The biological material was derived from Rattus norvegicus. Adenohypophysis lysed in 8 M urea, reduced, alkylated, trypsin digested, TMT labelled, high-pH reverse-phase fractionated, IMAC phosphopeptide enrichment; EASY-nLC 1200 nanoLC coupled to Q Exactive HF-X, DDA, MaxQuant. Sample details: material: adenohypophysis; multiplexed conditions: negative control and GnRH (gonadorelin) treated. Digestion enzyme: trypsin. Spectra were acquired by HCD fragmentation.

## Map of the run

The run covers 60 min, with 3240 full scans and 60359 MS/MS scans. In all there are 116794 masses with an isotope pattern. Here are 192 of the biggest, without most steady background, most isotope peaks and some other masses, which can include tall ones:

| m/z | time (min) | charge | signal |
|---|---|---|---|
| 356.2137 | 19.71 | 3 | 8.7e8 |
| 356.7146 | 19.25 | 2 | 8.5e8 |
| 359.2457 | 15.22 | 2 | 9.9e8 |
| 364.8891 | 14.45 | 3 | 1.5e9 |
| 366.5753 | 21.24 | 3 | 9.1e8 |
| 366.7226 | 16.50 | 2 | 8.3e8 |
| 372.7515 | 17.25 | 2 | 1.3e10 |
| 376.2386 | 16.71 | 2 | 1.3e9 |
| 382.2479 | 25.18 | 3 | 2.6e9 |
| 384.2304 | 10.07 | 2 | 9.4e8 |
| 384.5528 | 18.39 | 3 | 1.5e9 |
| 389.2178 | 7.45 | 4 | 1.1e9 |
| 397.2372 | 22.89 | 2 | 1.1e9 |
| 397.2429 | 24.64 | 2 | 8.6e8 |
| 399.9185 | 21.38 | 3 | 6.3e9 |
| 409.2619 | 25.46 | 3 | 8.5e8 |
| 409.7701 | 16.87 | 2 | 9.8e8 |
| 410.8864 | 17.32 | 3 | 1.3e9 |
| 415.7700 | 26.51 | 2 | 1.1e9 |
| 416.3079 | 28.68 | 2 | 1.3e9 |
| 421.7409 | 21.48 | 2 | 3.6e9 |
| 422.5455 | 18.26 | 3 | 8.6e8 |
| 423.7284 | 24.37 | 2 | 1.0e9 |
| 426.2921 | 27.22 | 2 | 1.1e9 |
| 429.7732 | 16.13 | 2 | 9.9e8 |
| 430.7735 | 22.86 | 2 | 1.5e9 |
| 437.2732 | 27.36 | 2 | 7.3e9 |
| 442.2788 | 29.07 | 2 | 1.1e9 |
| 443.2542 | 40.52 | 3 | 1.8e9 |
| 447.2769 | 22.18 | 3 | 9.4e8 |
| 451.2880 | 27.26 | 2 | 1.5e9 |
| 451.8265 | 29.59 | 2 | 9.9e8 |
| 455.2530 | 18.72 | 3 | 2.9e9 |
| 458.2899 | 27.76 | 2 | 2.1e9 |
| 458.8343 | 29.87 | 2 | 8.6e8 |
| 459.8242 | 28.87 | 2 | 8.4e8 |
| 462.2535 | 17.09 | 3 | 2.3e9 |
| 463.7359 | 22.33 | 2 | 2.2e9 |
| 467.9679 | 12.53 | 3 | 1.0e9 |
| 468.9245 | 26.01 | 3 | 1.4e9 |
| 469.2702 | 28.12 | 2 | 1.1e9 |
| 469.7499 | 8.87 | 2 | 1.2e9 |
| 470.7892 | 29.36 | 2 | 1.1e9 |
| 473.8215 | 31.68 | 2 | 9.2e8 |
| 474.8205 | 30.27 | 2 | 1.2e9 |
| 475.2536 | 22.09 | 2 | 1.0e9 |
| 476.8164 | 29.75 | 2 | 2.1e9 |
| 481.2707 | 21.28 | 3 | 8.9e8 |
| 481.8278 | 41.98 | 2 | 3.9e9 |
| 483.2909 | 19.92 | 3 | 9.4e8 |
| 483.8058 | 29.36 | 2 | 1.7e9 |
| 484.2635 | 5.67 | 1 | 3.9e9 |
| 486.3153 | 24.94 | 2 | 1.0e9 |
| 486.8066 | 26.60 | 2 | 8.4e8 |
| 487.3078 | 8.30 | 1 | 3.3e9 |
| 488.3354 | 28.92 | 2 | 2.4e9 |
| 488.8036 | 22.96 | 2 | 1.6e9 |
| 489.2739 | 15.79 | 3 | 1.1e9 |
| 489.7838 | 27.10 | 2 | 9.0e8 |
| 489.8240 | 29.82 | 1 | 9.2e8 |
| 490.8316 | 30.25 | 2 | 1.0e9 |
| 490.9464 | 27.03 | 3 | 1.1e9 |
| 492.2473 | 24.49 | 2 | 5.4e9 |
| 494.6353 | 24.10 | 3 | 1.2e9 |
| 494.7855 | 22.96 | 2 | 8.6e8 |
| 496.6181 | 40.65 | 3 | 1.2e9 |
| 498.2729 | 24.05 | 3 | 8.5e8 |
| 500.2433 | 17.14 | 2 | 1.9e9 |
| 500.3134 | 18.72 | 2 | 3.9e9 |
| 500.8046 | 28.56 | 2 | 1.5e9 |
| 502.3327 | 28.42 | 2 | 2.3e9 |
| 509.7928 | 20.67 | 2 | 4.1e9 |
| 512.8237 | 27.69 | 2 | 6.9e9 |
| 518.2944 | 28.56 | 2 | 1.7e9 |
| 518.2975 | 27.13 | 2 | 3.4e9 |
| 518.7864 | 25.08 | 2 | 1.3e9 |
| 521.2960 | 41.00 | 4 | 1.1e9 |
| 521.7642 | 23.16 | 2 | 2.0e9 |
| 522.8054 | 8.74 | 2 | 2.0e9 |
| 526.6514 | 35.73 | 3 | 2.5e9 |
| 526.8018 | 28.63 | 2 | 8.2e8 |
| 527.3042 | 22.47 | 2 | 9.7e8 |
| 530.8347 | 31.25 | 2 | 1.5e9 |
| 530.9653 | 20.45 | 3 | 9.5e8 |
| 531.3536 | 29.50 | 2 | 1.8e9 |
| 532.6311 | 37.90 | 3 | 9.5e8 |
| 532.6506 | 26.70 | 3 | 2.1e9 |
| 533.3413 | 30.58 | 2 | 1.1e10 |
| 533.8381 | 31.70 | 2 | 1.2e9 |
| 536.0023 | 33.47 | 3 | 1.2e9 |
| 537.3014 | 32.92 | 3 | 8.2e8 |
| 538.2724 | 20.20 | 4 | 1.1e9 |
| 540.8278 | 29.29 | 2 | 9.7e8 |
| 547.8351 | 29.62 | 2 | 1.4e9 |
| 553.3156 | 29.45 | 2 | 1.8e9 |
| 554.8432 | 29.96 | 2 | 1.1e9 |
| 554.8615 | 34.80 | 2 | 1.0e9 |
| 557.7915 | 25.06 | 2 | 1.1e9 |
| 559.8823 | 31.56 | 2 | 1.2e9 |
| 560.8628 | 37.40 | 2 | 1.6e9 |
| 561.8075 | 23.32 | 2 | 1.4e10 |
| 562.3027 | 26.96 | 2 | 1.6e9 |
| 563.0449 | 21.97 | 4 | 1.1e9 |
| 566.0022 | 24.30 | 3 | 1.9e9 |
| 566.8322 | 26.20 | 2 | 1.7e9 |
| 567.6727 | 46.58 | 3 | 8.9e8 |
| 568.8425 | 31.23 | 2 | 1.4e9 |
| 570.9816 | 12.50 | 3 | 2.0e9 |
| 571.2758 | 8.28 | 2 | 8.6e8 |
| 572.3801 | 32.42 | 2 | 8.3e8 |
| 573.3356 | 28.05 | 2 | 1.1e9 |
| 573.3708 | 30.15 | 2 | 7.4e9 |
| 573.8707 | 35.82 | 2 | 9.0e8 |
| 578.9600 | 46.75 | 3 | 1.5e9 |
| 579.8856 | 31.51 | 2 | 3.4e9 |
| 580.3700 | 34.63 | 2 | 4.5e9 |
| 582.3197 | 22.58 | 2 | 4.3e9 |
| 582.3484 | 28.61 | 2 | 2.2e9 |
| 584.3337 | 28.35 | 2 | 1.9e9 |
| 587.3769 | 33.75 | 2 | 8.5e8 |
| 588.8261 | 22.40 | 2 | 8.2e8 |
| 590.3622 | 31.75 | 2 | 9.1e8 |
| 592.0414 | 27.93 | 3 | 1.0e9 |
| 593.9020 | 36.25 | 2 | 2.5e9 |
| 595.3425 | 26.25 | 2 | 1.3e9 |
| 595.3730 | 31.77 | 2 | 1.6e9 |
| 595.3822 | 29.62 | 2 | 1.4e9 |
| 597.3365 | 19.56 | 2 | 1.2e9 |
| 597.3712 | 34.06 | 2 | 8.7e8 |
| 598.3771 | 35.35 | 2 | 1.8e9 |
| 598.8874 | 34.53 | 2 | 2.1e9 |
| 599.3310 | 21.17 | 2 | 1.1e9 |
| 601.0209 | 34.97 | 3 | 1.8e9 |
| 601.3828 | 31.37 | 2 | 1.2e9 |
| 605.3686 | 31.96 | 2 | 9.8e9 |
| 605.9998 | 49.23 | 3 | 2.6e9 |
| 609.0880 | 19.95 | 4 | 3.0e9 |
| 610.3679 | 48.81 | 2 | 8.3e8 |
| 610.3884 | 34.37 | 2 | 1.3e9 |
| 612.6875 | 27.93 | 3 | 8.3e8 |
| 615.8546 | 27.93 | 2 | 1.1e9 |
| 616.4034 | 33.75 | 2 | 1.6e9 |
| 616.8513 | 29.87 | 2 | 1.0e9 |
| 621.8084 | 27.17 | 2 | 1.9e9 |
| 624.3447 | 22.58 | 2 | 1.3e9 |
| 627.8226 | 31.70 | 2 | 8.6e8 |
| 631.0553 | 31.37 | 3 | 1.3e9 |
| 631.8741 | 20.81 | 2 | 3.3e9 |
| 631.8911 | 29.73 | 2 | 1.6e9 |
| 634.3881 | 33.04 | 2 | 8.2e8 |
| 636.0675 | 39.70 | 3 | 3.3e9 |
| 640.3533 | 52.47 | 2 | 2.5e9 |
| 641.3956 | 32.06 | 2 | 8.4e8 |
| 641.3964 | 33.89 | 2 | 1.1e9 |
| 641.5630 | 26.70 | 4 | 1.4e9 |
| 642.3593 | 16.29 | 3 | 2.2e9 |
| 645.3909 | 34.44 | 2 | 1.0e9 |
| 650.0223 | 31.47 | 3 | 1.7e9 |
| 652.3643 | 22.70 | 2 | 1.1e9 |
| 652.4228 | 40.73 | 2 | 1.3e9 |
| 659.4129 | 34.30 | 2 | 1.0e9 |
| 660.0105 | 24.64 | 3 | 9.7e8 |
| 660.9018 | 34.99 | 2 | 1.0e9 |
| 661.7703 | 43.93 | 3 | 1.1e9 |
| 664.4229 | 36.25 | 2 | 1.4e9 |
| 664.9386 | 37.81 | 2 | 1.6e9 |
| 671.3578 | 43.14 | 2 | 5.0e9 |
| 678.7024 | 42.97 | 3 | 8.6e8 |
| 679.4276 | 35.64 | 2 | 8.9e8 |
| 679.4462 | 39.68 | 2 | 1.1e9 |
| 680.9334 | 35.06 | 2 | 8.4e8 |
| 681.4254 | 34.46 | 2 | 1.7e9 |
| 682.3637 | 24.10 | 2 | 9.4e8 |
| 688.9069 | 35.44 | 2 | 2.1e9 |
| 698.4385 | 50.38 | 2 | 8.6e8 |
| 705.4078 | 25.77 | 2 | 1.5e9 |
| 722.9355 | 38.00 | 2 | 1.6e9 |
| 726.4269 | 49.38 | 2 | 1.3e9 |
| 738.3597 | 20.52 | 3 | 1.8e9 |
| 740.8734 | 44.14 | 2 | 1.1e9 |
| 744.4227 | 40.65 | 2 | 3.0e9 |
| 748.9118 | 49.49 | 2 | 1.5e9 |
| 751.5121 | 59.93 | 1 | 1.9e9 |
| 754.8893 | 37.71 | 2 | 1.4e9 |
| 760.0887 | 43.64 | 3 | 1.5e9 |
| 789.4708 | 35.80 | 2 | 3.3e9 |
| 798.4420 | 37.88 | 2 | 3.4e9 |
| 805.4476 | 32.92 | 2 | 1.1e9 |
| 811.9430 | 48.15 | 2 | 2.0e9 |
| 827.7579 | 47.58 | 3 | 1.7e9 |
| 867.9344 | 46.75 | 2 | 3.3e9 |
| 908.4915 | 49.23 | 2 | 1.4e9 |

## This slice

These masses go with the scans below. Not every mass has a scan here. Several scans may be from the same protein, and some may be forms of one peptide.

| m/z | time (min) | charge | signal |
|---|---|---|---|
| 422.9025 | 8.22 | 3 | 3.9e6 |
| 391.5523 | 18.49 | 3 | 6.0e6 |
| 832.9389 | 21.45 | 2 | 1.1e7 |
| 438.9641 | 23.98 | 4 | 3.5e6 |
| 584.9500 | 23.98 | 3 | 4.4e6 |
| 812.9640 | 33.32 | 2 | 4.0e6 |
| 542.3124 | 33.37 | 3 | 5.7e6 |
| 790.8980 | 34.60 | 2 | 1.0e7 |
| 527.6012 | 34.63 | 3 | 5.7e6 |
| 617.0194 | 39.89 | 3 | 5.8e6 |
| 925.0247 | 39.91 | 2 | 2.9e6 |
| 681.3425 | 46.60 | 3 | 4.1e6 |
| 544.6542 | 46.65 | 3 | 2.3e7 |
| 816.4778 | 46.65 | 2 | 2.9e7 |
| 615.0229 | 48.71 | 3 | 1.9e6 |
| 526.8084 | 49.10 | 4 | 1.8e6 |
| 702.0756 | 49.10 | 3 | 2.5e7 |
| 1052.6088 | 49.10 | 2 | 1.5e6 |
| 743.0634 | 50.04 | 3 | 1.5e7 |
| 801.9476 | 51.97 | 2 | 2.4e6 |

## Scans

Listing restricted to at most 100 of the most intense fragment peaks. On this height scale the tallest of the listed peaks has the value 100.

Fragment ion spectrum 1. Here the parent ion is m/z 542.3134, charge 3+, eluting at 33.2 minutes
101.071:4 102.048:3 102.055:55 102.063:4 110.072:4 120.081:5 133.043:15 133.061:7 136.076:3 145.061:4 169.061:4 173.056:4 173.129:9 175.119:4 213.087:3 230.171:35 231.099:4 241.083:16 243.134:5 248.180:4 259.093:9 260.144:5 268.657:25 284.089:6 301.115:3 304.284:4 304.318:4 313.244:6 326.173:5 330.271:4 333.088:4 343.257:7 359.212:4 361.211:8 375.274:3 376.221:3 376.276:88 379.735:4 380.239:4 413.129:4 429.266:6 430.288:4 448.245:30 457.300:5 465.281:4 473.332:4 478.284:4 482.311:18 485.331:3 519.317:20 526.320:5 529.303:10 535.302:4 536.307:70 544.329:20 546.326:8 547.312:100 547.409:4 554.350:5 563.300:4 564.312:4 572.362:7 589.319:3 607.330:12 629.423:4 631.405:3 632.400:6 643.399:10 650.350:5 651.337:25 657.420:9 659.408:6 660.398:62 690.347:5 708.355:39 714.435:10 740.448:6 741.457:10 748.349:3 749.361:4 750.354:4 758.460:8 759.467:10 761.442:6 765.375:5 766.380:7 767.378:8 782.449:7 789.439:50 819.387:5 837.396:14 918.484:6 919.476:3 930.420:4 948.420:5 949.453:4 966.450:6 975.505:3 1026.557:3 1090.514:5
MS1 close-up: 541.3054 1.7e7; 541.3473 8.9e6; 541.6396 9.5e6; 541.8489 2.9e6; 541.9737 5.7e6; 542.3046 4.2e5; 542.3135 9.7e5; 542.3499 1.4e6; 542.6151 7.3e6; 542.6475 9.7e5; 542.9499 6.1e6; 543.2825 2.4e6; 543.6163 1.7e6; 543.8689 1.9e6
Peak assignments:
| m/z | ion |
|---|---|
| 102.055 | imm E |
| 175.119 | y1 |
| 230.171 | tag ion |
| 465.281 | y4-NH3 |
| 482.311 | y4 |
| 485.331 | b3 |
| 536.307 | parent-H2O^3 |
| 554.350 | b4-H2O |
| 572.362 | b4 |
| 643.399 | b5 |
| 714.435 | b6 |
| 782.449 | y8 |
| 1026.557 | b10-H2O |
Best match: [+229.1629]-AIASAAEGGSVPPIR - 90%
Protein: Apoptosis-inducing factor 1, mitochondrial (Aifm1, Q9JM53)

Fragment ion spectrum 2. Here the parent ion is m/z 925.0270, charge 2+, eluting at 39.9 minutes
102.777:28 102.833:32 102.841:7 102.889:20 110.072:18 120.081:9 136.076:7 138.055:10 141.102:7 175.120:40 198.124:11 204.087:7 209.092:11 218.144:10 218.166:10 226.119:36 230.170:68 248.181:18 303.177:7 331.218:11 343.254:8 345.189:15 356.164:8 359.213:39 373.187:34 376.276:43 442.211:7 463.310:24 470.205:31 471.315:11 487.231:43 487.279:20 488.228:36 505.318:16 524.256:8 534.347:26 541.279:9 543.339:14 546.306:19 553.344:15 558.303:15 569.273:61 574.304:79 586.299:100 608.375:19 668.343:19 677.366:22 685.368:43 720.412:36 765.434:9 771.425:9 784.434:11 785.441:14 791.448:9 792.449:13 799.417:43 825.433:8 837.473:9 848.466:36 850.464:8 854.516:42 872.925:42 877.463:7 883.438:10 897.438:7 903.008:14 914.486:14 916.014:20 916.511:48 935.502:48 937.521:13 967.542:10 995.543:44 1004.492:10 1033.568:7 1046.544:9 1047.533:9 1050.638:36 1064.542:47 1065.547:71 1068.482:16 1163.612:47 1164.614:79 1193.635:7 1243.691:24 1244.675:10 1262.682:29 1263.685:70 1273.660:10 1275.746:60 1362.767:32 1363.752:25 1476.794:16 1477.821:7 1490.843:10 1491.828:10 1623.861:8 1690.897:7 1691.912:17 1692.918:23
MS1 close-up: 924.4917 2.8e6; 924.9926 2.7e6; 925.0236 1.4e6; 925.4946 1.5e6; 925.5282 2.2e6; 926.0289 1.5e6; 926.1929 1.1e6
Peak assignments:
| m/z | ion |
|---|---|
| 175.120 | y1 |
| 230.170 | tag ion |
| 331.218 | a1 |
| 359.213 | b1 |
| 487.279 | b2 |
| 546.306 | a3 |
| 574.304 | b3 |
| 771.425 | a5 |
| 799.417 | b5 |
| 837.473 | y8-NH3 |
| 854.516 | y8 |
| 916.014 | parent-H2O^2 |
| 916.511 | parent-NH3^2 |
| 967.542 | a7 |
| 995.543 | b7 |
| 1050.638 | y10 |
| 1193.635 | b9 |
| 1275.746 | y12 |
| 1362.767 | y13 |
| 1363.752 | b11 |
| 1490.843 | y14 |
Best match: [+229.1629]-EQSPQPVPTLGPLTR - 99%
Protein: Transmembrane prolyl 4-hydroxylase (P4htm, A6I372)

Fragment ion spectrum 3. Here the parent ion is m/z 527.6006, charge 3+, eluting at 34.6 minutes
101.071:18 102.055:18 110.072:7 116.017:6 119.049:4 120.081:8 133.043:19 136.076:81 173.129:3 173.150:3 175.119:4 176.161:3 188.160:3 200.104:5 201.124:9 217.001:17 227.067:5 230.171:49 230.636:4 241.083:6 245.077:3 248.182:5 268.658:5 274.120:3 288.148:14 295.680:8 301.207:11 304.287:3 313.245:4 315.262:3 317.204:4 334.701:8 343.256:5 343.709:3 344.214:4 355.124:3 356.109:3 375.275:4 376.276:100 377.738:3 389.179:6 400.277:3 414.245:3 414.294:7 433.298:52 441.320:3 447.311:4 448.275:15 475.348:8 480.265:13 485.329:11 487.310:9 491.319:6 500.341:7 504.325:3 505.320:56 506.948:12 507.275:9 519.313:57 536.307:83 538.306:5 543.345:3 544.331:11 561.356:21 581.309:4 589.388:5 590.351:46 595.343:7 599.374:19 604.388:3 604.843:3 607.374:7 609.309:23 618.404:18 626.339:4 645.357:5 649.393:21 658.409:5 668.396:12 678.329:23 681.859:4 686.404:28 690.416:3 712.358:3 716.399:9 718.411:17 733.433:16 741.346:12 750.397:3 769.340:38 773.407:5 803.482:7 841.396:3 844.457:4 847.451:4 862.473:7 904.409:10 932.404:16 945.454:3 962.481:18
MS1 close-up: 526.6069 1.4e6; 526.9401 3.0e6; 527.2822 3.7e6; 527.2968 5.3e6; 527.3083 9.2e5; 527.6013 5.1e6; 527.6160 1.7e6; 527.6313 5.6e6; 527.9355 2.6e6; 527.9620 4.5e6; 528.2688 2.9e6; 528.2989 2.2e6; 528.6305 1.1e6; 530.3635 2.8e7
Peak assignments:
| m/z | ion |
|---|---|
| 102.055 | imm E |
| 133.043 | imm C(cam) |
| 136.076 | imm Y |
| 230.171 | tag ion |
| 268.658 | y2^2 |
| 317.204 | b1 |
| 376.276 | y1 |
| 480.265 | b2 |
| 536.307 | y2 |
| 581.309 | a3 |
| 609.309 | b3 |
| 649.393 | y3 |
| 741.346 | a4 |
| 769.340 | b4 |
| 904.409 | a5 |
| 932.404 | b5 |
Best match: [+229.1629]-SYEC[+57.0215]YIC[+57.0215]K[+229.1629] - 99%
Protein: Zinc finger and BTB domain containing 20 (Zbtb20, D4A1U1)

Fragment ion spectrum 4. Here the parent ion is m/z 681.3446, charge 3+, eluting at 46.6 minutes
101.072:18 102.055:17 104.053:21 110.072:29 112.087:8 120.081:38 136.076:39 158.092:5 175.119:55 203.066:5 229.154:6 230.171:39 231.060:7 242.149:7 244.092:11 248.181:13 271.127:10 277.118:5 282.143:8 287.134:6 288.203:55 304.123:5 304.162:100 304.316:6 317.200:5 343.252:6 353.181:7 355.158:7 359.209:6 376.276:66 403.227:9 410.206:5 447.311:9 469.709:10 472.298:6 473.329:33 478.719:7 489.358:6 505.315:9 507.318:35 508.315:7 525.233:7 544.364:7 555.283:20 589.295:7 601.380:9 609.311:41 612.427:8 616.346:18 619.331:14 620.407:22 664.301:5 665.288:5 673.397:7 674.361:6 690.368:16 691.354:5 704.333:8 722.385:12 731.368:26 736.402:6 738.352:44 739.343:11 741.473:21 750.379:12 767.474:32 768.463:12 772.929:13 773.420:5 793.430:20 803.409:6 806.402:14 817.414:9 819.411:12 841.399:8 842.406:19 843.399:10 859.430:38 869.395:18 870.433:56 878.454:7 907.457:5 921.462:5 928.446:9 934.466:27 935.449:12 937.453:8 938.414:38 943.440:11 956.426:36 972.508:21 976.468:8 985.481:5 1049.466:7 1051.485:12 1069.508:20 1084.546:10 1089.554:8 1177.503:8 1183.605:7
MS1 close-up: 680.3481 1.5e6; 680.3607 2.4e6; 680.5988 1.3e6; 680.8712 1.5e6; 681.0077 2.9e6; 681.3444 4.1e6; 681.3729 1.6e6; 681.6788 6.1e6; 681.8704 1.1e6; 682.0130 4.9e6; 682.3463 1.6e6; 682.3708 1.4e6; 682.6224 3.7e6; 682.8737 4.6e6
Peak assignments:
| m/z | ion |
|---|---|
| 101.072 | imm Q |
| 102.055 | imm E |
| 104.053 | imm M |
| 112.087 | imm R-NH3 |
| 136.076 | imm Y |
| 158.092 | y1-NH3 |
| 175.119 | y1 |
| 230.171 | tag ion |
| 288.203 | y2 |
| 403.227 | y3 |
| 609.311 | b3 |
| 616.346 | y5 |
| 731.368 | y6 |
| 738.352 | b4 |
| 841.399 | a5 |
| 842.406 | y7-NH3 |
| 859.430 | y7 |
| 869.395 | b5 |
| 938.414 | b6-H2O |
| 956.426 | b6 |
| 972.508 | y8 |
| 1051.485 | b7-H2O |
| 1069.508 | b7 |
Best match: [+229.1629]-TYDEMSLIQDNVDLR isolated at M+1 - 99%
Protein: Transmembrane prolyl 4-hydroxylase (P4htm, A6I372)

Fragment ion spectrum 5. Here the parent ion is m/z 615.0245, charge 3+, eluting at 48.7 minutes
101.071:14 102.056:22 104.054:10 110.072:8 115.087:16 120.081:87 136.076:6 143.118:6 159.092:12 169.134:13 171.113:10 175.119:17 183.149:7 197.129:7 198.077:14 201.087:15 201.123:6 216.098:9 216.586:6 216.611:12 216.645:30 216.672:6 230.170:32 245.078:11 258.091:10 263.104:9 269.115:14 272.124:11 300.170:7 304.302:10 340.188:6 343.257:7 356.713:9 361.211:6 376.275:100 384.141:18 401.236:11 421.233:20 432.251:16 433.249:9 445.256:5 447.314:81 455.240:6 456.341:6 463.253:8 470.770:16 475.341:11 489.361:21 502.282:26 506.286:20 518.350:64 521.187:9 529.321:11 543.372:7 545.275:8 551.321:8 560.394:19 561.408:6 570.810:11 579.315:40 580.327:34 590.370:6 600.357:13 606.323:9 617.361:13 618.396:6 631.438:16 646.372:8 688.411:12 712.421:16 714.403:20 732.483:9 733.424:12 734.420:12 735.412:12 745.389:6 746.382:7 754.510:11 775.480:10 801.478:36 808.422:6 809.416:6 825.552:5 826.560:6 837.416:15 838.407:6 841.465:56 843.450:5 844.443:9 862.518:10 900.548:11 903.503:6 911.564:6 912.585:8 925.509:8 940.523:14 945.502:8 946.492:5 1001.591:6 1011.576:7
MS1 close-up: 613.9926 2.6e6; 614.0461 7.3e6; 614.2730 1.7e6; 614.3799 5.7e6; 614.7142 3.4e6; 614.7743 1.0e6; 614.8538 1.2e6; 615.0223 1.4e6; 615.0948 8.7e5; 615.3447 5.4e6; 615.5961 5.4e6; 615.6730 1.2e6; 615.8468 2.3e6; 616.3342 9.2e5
Peak assignments:
| m/z | ion |
|---|---|
| 101.071 | imm Q |
| 102.056 | imm E |
| 175.119 | y1 |
| 230.170 | tag ion |
| 529.321 | b3 |
| 600.357 | b4 |
| 617.361 | y5 |
| 688.411 | y6 |
| 714.403 | b5 |
| 734.420 | y14-NH3^2 |
| 801.478 | y7 |
| 900.548 | y8 |
| 925.509 | b7-H2O |
| 1001.591 | y9 |
Best match: [+229.1629]-ELGANQTVIASILER - 90%
Protein: Transcription termination factor 2, mitochondrial (Mterf2, Q5XIE2)
Further peaks fit a co-eluting peptide: [+229.1629]-SQGPLEVAEAAVSQSSGLAAK[+229.1629] [z=4] - y1 376.275, y2 447.314, b3 502.282, y3 518.350, y4 631.438, b5 712.421, b6 841.465, y7 862.518

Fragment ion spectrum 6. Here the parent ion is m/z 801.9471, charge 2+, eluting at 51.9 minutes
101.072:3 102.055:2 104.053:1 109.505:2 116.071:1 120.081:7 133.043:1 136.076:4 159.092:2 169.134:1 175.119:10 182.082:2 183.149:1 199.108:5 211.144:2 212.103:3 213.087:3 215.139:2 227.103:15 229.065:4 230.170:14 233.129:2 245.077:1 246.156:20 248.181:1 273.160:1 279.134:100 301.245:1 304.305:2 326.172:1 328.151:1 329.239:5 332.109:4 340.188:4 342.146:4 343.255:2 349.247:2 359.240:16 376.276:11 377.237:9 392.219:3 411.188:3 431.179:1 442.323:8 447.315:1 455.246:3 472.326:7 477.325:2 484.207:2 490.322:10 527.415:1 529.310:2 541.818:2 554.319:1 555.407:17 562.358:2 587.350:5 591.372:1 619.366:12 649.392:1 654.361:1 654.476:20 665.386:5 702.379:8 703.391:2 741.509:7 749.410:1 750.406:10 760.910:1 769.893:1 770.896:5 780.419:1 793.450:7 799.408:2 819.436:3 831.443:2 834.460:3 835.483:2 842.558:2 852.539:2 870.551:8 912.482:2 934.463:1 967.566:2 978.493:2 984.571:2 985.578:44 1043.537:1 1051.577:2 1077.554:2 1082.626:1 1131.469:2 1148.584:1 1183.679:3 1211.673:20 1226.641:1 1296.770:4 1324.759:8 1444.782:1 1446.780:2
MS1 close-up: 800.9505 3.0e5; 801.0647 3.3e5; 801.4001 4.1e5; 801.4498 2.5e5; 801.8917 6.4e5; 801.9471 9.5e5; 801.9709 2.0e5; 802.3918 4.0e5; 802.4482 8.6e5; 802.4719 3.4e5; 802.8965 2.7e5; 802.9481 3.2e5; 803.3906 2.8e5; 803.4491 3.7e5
Peak assignments:
| m/z | ion |
|---|---|
| 102.055 | imm E |
| 136.076 | imm Y |
| 182.082 | y1 |
| 183.149 | int LP-CO |
| 199.108 | int PE-CO |
| 211.144 | int LP |
| 213.087 | int DP |
| 227.103 | int PE |
| 230.170 | tag ion |
| 245.077 | int ED |
| 279.134 | y2 |
| 301.245 | a1 |
| 329.239 | b1 |
| 332.109 | int SED |
| 340.188 | int PEL |
| 392.219 | y3 |
| 431.179 | int VSED |
| 442.323 | b2 |
| 527.415 | a3 |
| 555.407 | b3 |
| 654.476 | b4 |
| 741.509 | b5 |
| 842.558 | a6 |
| 852.539 | b6-H2O |
| 870.551 | b6 |
| 967.566 | b7-H2O |
| 985.578 | b7 |
| 1082.626 | b8 |
| 1183.679 | a9 |
| 1211.673 | b9 |
| 1296.770 | a10 |
| 1324.759 | b10 |
Best match: [+229.1629]-VLIVSEDPELPY - 99%
Protein: Apoptosis-inducing factor 1, mitochondrial (Aifm1, Q9JM53)

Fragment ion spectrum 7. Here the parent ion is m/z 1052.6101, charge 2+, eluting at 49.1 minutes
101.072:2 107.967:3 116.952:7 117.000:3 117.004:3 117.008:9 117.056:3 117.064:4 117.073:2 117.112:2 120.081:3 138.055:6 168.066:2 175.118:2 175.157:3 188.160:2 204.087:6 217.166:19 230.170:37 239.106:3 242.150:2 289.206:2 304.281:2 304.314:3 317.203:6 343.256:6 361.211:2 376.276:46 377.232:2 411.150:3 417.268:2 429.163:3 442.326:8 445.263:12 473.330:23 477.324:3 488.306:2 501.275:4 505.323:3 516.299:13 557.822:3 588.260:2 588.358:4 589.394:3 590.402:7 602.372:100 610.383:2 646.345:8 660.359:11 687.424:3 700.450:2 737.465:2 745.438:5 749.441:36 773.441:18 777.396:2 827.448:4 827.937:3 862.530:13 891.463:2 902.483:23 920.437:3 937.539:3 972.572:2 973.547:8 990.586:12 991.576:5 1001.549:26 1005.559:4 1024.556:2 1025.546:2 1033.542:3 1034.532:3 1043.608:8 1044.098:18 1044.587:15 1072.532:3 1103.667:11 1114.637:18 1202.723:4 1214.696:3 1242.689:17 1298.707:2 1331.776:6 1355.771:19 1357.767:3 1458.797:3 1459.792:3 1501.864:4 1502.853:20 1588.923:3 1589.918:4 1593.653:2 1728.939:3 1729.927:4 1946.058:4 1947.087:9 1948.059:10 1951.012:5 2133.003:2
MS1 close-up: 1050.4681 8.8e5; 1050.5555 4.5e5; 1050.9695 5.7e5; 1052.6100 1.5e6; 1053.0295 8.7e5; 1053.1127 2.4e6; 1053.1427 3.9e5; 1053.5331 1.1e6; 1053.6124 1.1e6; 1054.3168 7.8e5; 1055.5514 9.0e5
Peak assignments:
| m/z | ion |
|---|---|
| 101.072 | imm Q |
| 120.081 | imm F |
| 230.170 | tag ion |
| 242.150 | int IQ |
| 289.206 | a1 |
| 317.203 | b1 |
| 376.276 | y1 |
| 417.268 | a2 |
| 445.263 | b2 |
| 488.306 | a3 |
| 505.323 | y2 |
| 516.299 | b3 |
| 602.372 | y3 |
| 660.359 | b5 |
| 745.438 | a6 |
| 749.441 | y4 |
| 773.441 | b6 |
| 862.530 | y5 |
| 902.483 | b7 |
| 972.572 | y6-H2O |
| 973.547 | y6-NH3 |
| 990.586 | y6 |
| 1001.549 | b8 |
| 1043.608 | parent-H2O^2 |
| 1044.098 | parent-NH3^2 |
| 1103.667 | y7 |
| 1114.637 | b9 |
| 1202.723 | y8 |
| 1214.696 | a10 |
| 1242.689 | b10 |
| 1331.776 | y9 |
| 1355.771 | b11 |
| 1501.864 | y11 |
| 1502.853 | b12 |
| 1588.923 | y12 |
| 1589.918 | y12+i |
| 1728.939 | b14 |
Best match: [+229.1629]-SQASGIEVIQLFPEK[+229.1629] - 99%
Protein: Apoptosis-inducing factor 1, mitochondrial (Aifm1, Q9JM53)

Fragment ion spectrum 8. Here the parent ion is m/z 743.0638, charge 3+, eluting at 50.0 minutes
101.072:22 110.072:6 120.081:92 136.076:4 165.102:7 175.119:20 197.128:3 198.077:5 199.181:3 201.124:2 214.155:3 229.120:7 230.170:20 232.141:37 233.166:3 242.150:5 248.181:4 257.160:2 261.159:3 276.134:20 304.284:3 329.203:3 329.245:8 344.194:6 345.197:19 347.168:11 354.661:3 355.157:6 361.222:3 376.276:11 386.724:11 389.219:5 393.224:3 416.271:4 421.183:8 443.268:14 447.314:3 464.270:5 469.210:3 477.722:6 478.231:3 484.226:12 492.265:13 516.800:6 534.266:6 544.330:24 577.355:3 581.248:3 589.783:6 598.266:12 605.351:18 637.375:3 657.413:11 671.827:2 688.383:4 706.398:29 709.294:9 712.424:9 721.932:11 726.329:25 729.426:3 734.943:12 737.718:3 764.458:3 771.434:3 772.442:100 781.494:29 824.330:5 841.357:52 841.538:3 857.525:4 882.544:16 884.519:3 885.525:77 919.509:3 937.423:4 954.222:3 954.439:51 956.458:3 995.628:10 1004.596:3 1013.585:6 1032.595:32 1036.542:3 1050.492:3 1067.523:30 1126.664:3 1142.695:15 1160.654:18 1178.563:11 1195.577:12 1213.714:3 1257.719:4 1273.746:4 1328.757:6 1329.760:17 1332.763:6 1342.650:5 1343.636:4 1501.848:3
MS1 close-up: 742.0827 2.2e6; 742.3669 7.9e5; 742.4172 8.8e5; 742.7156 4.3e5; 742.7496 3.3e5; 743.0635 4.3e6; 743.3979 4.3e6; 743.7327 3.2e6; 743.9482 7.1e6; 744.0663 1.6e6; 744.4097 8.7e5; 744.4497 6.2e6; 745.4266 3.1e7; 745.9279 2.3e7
Peak assignments:
| m/z | ion |
|---|---|
| 101.072 | imm Q |
| 110.072 | imm H |
| 120.081 | imm F |
| 175.119 | y1 |
| 201.124 | int LD-CO |
| 214.155 | int QL-CO |
| 229.120 | int LD |
| 230.170 | tag ion |
| 232.141 | y2 |
| 233.166 | int LF-CO |
| 242.150 | int QL |
| 261.159 | int LF |
| 276.134 | int FQ |
| 347.168 | y3 |
| 354.661 | y6-H2O^2 |
| 355.157 | y6-NH3^2 |
| 389.219 | int LFQ |
| 416.271 | b2 |
| 421.183 | y7^2 |
| 469.210 | y8-NH3^2 |
| 477.722 | y8^2 |
| 484.226 | y4 |
| 534.266 | y9^2 |
| 544.330 | b3 |
| 581.248 | y5-NH3 |
| 589.783 | y10-NH3^2 |
| 598.266 | y5 |
| 657.413 | b4 |
| 671.827 | y11^2 |
| 726.329 | y6 |
| 772.442 | b5 |
| 824.330 | y7-NH3 |
| 841.357 | y7 |
| 857.525 | a6 |
| 885.525 | b6 |
| 954.439 | y8 |
| 1004.596 | a7 |
| 1032.595 | b7 |
| 1050.492 | y9-NH3 |
| 1067.523 | y9 |
| 1160.654 | b8 |
| 1178.563 | y10-NH3 |
| 1195.577 | y10 |
| 1273.746 | b9 |
| 1342.650 | y11 |
| 1501.848 | b11 |
Best match: [+229.1629]-VSQLDLFQLLDQNHDGR - 99%
Protein: Transmembrane prolyl 4-hydroxylase (P4htm, A6I372)

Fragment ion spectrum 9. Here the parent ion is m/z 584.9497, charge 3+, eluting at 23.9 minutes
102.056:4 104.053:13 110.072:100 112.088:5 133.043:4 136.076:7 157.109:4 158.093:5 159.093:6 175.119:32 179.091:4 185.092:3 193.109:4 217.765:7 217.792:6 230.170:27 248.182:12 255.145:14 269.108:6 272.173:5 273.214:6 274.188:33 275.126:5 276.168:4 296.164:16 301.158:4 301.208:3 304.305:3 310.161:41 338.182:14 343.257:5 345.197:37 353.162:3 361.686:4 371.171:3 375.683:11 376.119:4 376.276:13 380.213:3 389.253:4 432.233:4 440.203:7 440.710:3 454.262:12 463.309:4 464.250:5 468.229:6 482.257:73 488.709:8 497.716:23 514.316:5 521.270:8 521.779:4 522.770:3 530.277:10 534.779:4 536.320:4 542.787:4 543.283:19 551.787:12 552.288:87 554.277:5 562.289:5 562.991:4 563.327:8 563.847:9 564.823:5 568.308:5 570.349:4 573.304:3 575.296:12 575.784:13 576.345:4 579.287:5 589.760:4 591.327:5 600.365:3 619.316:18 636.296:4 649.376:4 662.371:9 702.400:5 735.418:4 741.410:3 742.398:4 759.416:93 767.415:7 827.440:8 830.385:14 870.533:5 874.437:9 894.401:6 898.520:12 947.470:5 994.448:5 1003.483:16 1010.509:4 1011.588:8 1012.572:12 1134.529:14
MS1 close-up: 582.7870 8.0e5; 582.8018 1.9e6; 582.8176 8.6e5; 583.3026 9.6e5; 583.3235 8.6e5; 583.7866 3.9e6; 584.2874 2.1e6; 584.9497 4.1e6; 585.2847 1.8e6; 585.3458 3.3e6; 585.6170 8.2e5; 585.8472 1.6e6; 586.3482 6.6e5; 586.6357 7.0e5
Peak assignments:
| m/z | ion |
|---|---|
| 102.056 | imm E |
| 104.053 | imm M |
| 110.072 | imm H |
| 112.088 | imm R-NH3 |
| 157.109 | y1-H2O |
| 158.093 | y1-NH3 |
| 159.093 | imm W |
| 175.119 | y1 |
| 185.092 | int PS |
| 230.170 | tag ion |
| 269.108 | int HM |
| 275.126 | int HH |
| 276.168 | y2 |
| 301.158 | b3-H2O^2 |
| 310.161 | b3^2 |
| 345.197 | b1 |
| 353.162 | int PSW-H2O |
| 371.171 | int PSW |
| 375.683 | b4^2 |
| 376.119 | int MED |
| 380.213 | y6^2 |
| 389.253 | y3 |
| 440.203 | b5^2 |
| 454.262 | a2 |
| 464.250 | b2-H2O |
| 482.257 | b2 |
| 488.709 | b6-H2O^2 |
| 497.716 | b6^2 |
| 589.760 | b8^2 |
| 591.327 | a3 |
| 619.316 | b3 |
| 636.296 | y10^2 |
| 662.371 | y5 |
| 741.410 | y6-H2O |
| 742.398 | y6-NH3 |
| 759.416 | y6 |
| 874.437 | y7 |
| 1003.483 | y8 |
| 1134.529 | y9 |
Best match: [+229.1629]-DHHMEDPSWITR - 99%
Protein: Zinc finger and BTB domain containing 20 (Zbtb20, D4A1U1)
Further peaks fit a co-eluting peptide: [+229.1629]-LGNTSPVPR [z=2] - y2 272.173, b3 514.316, b5 702.400, y8 827.440, b7 898.520

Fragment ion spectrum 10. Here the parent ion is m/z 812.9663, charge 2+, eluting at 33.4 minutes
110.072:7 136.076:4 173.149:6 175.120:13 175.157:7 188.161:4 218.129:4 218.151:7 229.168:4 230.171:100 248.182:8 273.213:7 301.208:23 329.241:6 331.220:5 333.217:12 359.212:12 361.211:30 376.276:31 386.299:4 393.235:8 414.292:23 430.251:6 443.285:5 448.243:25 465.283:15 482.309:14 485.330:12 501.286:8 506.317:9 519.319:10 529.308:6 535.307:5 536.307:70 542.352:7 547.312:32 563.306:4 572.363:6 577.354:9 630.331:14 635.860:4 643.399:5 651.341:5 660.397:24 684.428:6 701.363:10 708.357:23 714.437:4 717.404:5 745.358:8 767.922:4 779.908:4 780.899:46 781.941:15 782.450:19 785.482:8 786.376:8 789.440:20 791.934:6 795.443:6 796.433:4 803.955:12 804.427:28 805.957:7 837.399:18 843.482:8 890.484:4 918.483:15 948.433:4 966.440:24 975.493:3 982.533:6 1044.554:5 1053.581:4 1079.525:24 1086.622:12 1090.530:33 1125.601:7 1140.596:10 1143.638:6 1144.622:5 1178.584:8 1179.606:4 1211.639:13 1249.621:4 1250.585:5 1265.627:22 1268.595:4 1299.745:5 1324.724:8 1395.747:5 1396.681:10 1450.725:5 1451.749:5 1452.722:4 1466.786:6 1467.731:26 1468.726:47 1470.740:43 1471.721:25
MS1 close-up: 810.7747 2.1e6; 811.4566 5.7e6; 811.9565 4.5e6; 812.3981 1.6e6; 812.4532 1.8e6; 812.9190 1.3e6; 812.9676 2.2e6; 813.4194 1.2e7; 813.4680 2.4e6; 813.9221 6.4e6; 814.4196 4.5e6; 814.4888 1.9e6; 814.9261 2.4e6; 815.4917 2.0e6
The same neutral mass as scan 1, in a different charge state and at about the same time. Recurring here: that scan's b3, b4, b5, b6, y1, y4 and y8.
Peak assignments:
| m/z | ion |
|---|---|
| 175.120 | y1 |
| 230.171 | tag ion |
| 273.213 | a1 |
| 301.208 | b1 |
| 386.299 | a2 |
| 414.292 | b2 |
| 465.283 | y4-NH3 |
| 482.309 | y4 |
| 485.330 | b3 |
| 572.363 | b4 |
| 643.399 | b5 |
| 714.437 | b6 |
| 782.450 | y8 |
| 803.955 | parent-H2O^2 |
| 843.482 | b7 |
| 982.533 | y10 |
| 1044.554 | b10 |
| 1053.581 | y11 |
| 1140.596 | y12 |
| 1211.639 | y13 |
| 1324.724 | y14 |
Best match: [+229.1629]-AIASAAEGGSVPPIR - 99%
Protein: Apoptosis-inducing factor 1, mitochondrial (Aifm1, Q9JM53)

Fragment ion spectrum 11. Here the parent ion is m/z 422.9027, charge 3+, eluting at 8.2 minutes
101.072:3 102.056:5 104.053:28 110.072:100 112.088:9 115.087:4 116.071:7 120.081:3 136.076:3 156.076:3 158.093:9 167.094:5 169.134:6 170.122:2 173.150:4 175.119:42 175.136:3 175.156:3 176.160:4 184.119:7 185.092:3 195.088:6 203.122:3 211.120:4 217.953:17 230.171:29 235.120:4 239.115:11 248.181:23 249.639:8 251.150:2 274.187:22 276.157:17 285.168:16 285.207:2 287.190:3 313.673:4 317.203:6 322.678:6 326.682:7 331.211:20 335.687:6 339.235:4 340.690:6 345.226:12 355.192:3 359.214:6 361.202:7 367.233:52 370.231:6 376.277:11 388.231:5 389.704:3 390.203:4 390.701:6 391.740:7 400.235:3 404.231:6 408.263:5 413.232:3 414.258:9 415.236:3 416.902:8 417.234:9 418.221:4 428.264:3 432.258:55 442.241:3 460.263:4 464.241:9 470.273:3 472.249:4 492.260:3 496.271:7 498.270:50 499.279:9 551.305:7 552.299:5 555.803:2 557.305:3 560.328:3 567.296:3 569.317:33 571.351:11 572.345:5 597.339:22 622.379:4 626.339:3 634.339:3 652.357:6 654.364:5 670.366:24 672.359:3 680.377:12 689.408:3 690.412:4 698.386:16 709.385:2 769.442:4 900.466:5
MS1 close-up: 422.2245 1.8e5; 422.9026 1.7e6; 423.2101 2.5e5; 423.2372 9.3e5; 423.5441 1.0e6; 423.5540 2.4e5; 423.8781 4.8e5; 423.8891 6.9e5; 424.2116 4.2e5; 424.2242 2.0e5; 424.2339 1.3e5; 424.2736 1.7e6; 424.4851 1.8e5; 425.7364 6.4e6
Peak assignments:
| m/z | ion |
|---|---|
| 104.053 | imm M |
| 110.072 | imm H |
| 112.088 | imm R-NH3 |
| 158.093 | y1-NH3 |
| 175.119 | y1 |
| 184.119 | b1^2 |
| 211.120 | int TH-CO |
| 230.171 | tag ion |
| 239.115 | int TH |
| 249.639 | b2^2 |
| 274.187 | y2 |
| 276.157 | y5-H2O^2 |
| 326.682 | y6-H2O^2 |
| 331.211 | y3 |
| 335.687 | y6^2 |
| 339.235 | a1 |
| 340.690 | b4-H2O^2 |
| 367.233 | b1 |
| 415.236 | y4-NH3 |
| 416.902 | parent-H2O^3 |
| 417.234 | parent-NH3^3 |
| 418.221 | b5^2 |
| 432.258 | y4 |
| 470.273 | a2 |
| 498.270 | b2 |
| 551.305 | y5-H2O |
| 569.317 | y5 |
| 597.339 | b3 |
| 652.357 | y6-H2O |
| 670.366 | y6 |
| 680.377 | b4-H2O |
| 698.386 | b4 |
| 769.442 | y7 |
| 900.466 | y8 |
Best match: [+229.1629]-HMVTHTGVR - 99%
Protein: Zinc finger and BTB domain containing 20 (Zbtb20, D4A1U1)

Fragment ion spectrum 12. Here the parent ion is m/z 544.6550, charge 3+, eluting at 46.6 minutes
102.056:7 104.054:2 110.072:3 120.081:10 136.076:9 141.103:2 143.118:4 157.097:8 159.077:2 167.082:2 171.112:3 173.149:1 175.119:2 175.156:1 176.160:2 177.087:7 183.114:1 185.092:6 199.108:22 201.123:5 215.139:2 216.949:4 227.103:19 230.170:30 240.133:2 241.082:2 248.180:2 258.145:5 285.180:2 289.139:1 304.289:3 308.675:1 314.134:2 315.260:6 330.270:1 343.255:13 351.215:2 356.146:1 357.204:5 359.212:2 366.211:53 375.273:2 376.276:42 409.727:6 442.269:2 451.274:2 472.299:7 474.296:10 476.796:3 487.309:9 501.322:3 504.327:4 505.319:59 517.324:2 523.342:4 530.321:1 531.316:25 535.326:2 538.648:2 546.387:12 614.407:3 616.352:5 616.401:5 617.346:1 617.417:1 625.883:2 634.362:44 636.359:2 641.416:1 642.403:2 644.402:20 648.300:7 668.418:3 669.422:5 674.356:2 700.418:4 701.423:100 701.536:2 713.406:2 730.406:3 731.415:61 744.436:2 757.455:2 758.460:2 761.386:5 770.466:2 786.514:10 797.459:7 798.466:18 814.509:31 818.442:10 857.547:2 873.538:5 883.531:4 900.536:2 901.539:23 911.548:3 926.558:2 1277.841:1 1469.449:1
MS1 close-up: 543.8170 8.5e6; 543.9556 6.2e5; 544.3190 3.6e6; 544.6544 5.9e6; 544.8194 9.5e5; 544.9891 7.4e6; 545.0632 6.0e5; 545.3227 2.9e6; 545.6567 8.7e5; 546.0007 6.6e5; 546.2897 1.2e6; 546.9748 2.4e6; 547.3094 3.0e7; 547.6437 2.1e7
Peak assignments:
| m/z | ion |
|---|---|
| 102.056 | imm E |
| 104.054 | imm M |
| 143.118 | int GL-CO |
| 157.097 | int SP-CO |
| 167.082 | int SP-H2O |
| 171.112 | int GL |
| 183.114 | int LS-H2O |
| 185.092 | int SP |
| 199.108 | int PE-CO |
| 201.123 | int LS |
| 227.103 | int PE |
| 230.170 | tag ion |
| 240.133 | int GLS-H2O |
| 258.145 | int GLS |
| 314.134 | int SPE |
| 315.260 | a1 |
| 343.255 | b1 |
| 356.146 | int PEE |
| 357.204 | y4-H2O^2 |
| 366.211 | y4^2 |
| 376.276 | y1 |
| 409.727 | y5^2 |
| 474.296 | b2 |
| 487.309 | y2-H2O |
| 505.319 | y2 |
| 531.316 | b3 |
| 538.648 | parent-H2O^3 |
| 616.352 | y3-H2O |
| 634.362 | y3 |
| 644.402 | b4 |
| 701.423 | b5 |
| 713.406 | y4-H2O |
| 731.415 | y4 |
| 786.514 | a6 |
| 814.509 | b6 |
| 818.442 | y5 |
| 873.538 | a7 |
| 883.531 | b7-H2O |
| 901.539 | b7 |
Best match: [+229.1629]-IMGLGLSPEEK[+229.1629] - 99%
Protein: Apoptosis-inducing factor 1, mitochondrial (Aifm1, Q9JM53)

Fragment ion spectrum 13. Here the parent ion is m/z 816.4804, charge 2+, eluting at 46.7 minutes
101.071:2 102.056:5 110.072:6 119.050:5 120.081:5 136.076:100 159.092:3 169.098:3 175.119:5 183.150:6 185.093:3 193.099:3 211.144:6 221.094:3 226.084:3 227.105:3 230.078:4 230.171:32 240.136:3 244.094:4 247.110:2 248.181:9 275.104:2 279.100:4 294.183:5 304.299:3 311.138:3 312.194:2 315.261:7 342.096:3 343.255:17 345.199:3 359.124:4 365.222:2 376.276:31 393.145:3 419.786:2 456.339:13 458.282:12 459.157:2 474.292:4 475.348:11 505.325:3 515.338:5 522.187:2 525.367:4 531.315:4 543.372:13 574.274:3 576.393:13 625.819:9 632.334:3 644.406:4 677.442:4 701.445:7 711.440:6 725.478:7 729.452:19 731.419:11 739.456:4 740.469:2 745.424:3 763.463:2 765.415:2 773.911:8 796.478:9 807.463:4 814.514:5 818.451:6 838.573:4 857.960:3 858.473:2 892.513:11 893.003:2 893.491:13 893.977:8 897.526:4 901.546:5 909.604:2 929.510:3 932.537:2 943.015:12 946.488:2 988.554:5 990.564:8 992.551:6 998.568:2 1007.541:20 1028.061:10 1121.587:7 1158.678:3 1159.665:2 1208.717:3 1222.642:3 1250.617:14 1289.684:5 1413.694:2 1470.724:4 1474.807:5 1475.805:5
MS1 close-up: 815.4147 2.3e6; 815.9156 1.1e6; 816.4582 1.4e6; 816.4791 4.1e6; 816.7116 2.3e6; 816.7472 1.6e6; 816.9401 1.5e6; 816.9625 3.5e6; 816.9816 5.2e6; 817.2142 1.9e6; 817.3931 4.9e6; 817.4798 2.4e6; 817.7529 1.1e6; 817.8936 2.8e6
Same neutral mass as scan 12, at another charge and at about the same time. The peaks in common include that scan's b3, b4, b6, b7, y1, y2, y4 and y5.
Peak assignments:
| m/z | ion |
|---|---|
| 102.056 | imm E |
| 230.171 | tag ion |
| 315.261 | a1 |
| 343.255 | b1 |
| 376.276 | y1 |
| 474.292 | b2 |
| 505.325 | y2 |
| 531.315 | b3 |
| 644.406 | b4 |
| 731.419 | y4 |
| 807.463 | parent-H2O^2 |
| 814.514 | b6 |
| 818.451 | y5 |
| 901.546 | b7 |
| 988.554 | y7 |
| 1158.678 | y9 |
| 1289.684 | y10 |
Best match: [+229.1629]-IMGLGLSPEEK[+229.1629] - 99%
Protein: Apoptosis-inducing factor 1, mitochondrial (Aifm1, Q9JM53)

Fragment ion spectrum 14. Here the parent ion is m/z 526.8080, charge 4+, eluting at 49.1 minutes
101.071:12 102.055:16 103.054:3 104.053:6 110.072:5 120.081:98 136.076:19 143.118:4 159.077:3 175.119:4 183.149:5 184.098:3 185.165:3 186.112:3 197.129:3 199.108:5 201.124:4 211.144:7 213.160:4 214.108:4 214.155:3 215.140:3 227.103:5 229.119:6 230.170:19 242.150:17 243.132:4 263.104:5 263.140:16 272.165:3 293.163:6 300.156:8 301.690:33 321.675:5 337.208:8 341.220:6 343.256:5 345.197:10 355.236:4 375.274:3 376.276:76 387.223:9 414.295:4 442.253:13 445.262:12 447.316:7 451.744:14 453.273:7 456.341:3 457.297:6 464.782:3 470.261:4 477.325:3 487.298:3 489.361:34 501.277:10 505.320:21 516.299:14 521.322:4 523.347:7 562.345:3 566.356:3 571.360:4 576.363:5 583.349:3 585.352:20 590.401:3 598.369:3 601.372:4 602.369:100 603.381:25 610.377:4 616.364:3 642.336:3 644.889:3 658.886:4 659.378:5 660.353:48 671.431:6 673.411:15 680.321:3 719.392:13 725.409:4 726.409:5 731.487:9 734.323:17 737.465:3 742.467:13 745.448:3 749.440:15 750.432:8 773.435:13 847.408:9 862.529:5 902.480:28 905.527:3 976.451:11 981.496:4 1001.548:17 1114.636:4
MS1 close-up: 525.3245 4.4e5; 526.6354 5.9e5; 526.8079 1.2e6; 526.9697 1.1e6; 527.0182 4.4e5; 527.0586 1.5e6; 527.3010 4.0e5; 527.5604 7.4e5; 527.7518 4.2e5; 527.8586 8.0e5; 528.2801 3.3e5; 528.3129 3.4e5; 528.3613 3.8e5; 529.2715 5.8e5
Same neutral mass as scan 7, at another charge and at about the same time. Shared peaks include that scan's b7, b8, b9, y1, y2, y3, y4 and y5.
Peak assignments:
| m/z | ion |
|---|---|
| 101.071 | imm Q |
| 102.055 | imm E |
| 120.081 | imm F |
| 159.077 | int AS |
| 185.165 | int VI-CO |
| 199.108 | int PE-CO |
| 201.124 | int EV-CO |
| 213.160 | int VI |
| 214.155 | int IQ-CO |
| 215.140 | int IE-CO |
| 227.103 | int PE |
| 229.119 | int EV |
| 230.170 | tag ion |
| 242.150 | int IQ |
| 243.132 | int IE |
| 300.156 | int GIE |
| 301.690 | y3^2 |
| 341.220 | int VIQ |
| 355.236 | int IQL |
| 376.276 | y1 |
| 445.262 | b2 |
| 470.261 | int EVIQ |
| 505.320 | y2 |
| 516.299 | b3 |
| 585.352 | y3-NH3 |
| 602.369 | y3 |
| 642.336 | b5-H2O |
| 660.353 | b5 |
| 749.440 | y4 |
| 773.435 | b6 |
| 862.529 | y5 |
| 902.480 | b7 |
| 1001.548 | b8 |
| 1114.636 | b9 |
Best match: [+229.1629]-SQASGIEVIQLFPEK[+229.1629] - 99%
Protein: Apoptosis-inducing factor 1, mitochondrial (Aifm1, Q9JM53)

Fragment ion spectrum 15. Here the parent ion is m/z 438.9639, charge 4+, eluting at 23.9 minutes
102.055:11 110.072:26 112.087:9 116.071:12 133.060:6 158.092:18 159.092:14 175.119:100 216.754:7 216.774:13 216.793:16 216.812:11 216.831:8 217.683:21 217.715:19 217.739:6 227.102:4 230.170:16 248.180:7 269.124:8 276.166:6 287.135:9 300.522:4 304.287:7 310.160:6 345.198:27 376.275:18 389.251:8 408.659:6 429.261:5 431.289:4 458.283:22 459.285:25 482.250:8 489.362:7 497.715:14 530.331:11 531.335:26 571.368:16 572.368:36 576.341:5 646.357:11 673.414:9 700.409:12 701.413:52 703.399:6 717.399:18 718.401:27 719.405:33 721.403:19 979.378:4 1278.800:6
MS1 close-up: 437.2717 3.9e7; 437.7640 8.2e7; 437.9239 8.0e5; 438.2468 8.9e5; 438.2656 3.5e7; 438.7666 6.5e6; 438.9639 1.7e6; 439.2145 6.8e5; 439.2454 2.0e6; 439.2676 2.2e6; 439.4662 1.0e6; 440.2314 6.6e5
The same neutral mass as scan 9, in a different charge state and at about the same time. The peaks in common include scan 9's b1, b2, b3^2, b6^2, y1, y2 and y3.
Peak assignments:
| m/z | ion |
|---|---|
| 102.055 | imm E |
| 110.072 | imm H |
| 112.087 | imm R-NH3 |
| 158.092 | y1-NH3 |
| 159.092 | imm W |
| 175.119 | y1 |
| 230.170 | tag ion |
| 276.166 | y2 |
| 310.160 | b3^2 |
| 345.198 | b1 |
| 389.251 | y3 |
| 482.250 | b2 |
| 497.715 | b6^2 |
Best match: [+229.1629]-DHHMEDPSWITR - 99%
Protein: Zinc finger and BTB domain containing 20 (Zbtb20, D4A1U1)

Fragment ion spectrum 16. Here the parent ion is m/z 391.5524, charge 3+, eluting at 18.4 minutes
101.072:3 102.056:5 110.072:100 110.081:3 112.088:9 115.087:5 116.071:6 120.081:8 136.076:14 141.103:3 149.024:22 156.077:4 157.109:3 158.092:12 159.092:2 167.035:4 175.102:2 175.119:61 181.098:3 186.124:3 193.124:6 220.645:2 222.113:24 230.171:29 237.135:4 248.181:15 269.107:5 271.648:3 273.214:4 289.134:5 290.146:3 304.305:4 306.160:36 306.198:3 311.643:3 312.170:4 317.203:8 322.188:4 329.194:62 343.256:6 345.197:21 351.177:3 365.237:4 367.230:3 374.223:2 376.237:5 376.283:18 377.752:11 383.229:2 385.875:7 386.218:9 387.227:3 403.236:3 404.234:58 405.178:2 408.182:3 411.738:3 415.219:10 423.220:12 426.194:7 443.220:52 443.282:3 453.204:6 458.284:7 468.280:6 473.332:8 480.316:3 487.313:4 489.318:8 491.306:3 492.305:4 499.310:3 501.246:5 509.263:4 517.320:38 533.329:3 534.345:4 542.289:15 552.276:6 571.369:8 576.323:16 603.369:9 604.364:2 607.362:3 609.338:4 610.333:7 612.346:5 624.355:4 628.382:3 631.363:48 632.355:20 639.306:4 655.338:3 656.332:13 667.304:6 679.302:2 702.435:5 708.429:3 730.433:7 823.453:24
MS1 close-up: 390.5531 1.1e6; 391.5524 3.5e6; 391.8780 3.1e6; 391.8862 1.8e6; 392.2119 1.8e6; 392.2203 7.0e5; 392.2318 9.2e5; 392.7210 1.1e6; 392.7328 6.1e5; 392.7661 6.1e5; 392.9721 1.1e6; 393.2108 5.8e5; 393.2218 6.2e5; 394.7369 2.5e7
Peak assignments:
| m/z | ion |
|---|---|
| 110.072 | imm H |
| 112.088 | imm R-NH3 |
| 157.109 | y1-H2O |
| 158.092 | y1-NH3 |
| 175.119 | y1 |
| 222.113 | y3^2 |
| 230.171 | tag ion |
| 237.135 | int VH |
| 269.107 | int HM |
| 271.648 | y4^2 |
| 289.134 | y2-NH3 |
| 306.160 | y2 |
| 317.203 | b1 |
| 351.177 | int NVH |
| 376.237 | a2 |
| 385.875 | parent-NH3^3 |
| 404.234 | b2 |
| 426.194 | y3-NH3 |
| 443.220 | y3 |
| 499.310 | b3-H2O |
| 517.320 | b3 |
| 542.289 | y4 |
| 603.369 | a4 |
| 631.363 | b4 |
| 639.306 | y5-NH3 |
| 656.332 | y5 |
| 702.435 | a5 |
| 730.433 | b5 |
Best match: [+229.1629]-SSLNVHMR - 99%
Protein: Zinc finger and BTB domain containing 20 (Zbtb20, D4A1U1)

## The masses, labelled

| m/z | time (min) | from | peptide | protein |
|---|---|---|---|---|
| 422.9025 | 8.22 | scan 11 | [+229.1629]-HMVTHTGVR | Zbtb20 |
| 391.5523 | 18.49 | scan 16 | [+229.1629]-SSLNVHMR | Zbtb20 |
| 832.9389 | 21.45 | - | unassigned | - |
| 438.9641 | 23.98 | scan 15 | [+229.1629]-DHHMEDPSWITR | Zbtb20 |
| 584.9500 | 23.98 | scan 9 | [+229.1629]-DHHMEDPSWITR | Zbtb20 |
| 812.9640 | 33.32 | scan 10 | [+229.1629]-AIASAAEGGSVPPIR | Aifm1 |
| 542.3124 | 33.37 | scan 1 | [+229.1629]-AIASAAEGGSVPPIR | Aifm1 |
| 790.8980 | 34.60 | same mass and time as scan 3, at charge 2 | [+229.1629]-SYEC[+57.0215]YIC[+57.0215]K[+229.1629] | Zbtb20 |
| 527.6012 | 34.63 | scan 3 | [+229.1629]-SYEC[+57.0215]YIC[+57.0215]K[+229.1629] | Zbtb20 |
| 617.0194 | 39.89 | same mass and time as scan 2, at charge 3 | [+229.1629]-EQSPQPVPTLGPLTR | P4htm |
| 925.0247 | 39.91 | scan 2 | [+229.1629]-EQSPQPVPTLGPLTR | P4htm |
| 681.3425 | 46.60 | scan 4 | [+229.1629]-TYDEMSLIQDNVDLR isolated at M+1 | P4htm |
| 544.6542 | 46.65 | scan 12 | [+229.1629]-IMGLGLSPEEK[+229.1629] | Aifm1 |
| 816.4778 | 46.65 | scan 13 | [+229.1629]-IMGLGLSPEEK[+229.1629] | Aifm1 |
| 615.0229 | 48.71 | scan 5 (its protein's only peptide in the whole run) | [+229.1629]-ELGANQTVIASILER | Mterf2 (rests on one peptide) |
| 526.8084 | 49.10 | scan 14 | [+229.1629]-SQASGIEVIQLFPEK[+229.1629] | Aifm1 |
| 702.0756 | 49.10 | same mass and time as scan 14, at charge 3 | [+229.1629]-SQASGIEVIQLFPEK[+229.1629] | Aifm1 |
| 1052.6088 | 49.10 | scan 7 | [+229.1629]-SQASGIEVIQLFPEK[+229.1629] | Aifm1 |
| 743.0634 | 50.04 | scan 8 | [+229.1629]-VSQLDLFQLLDQNHDGR | P4htm |
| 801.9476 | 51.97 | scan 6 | [+229.1629]-VLIVSEDPELPY | Aifm1 |

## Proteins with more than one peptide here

- Scans 1, 6, 7, 10, 12, 13 and 14: 4 peptides of Apoptosis-inducing factor 1, mitochondrial (Aifm1, Q9JM53). These scans cover residues 98-108, 112-126, 158-169 and 322-336 of its 612 residues.
- Scans 2, 4 and 8: 3 peptides of Transmembrane prolyl 4-hydroxylase (P4htm, A6I372). These scans cover residues 100-114, 189-205 and 385-399 of its 503 residues.
- Scans 3, 9, 11, 15 and 16: 4 peptides of Zinc finger and BTB domain containing 20 (Zbtb20, D4A1U1). These scans cover residues 298-309, 643-651, 666-673 and 680-687 of its 760 residues.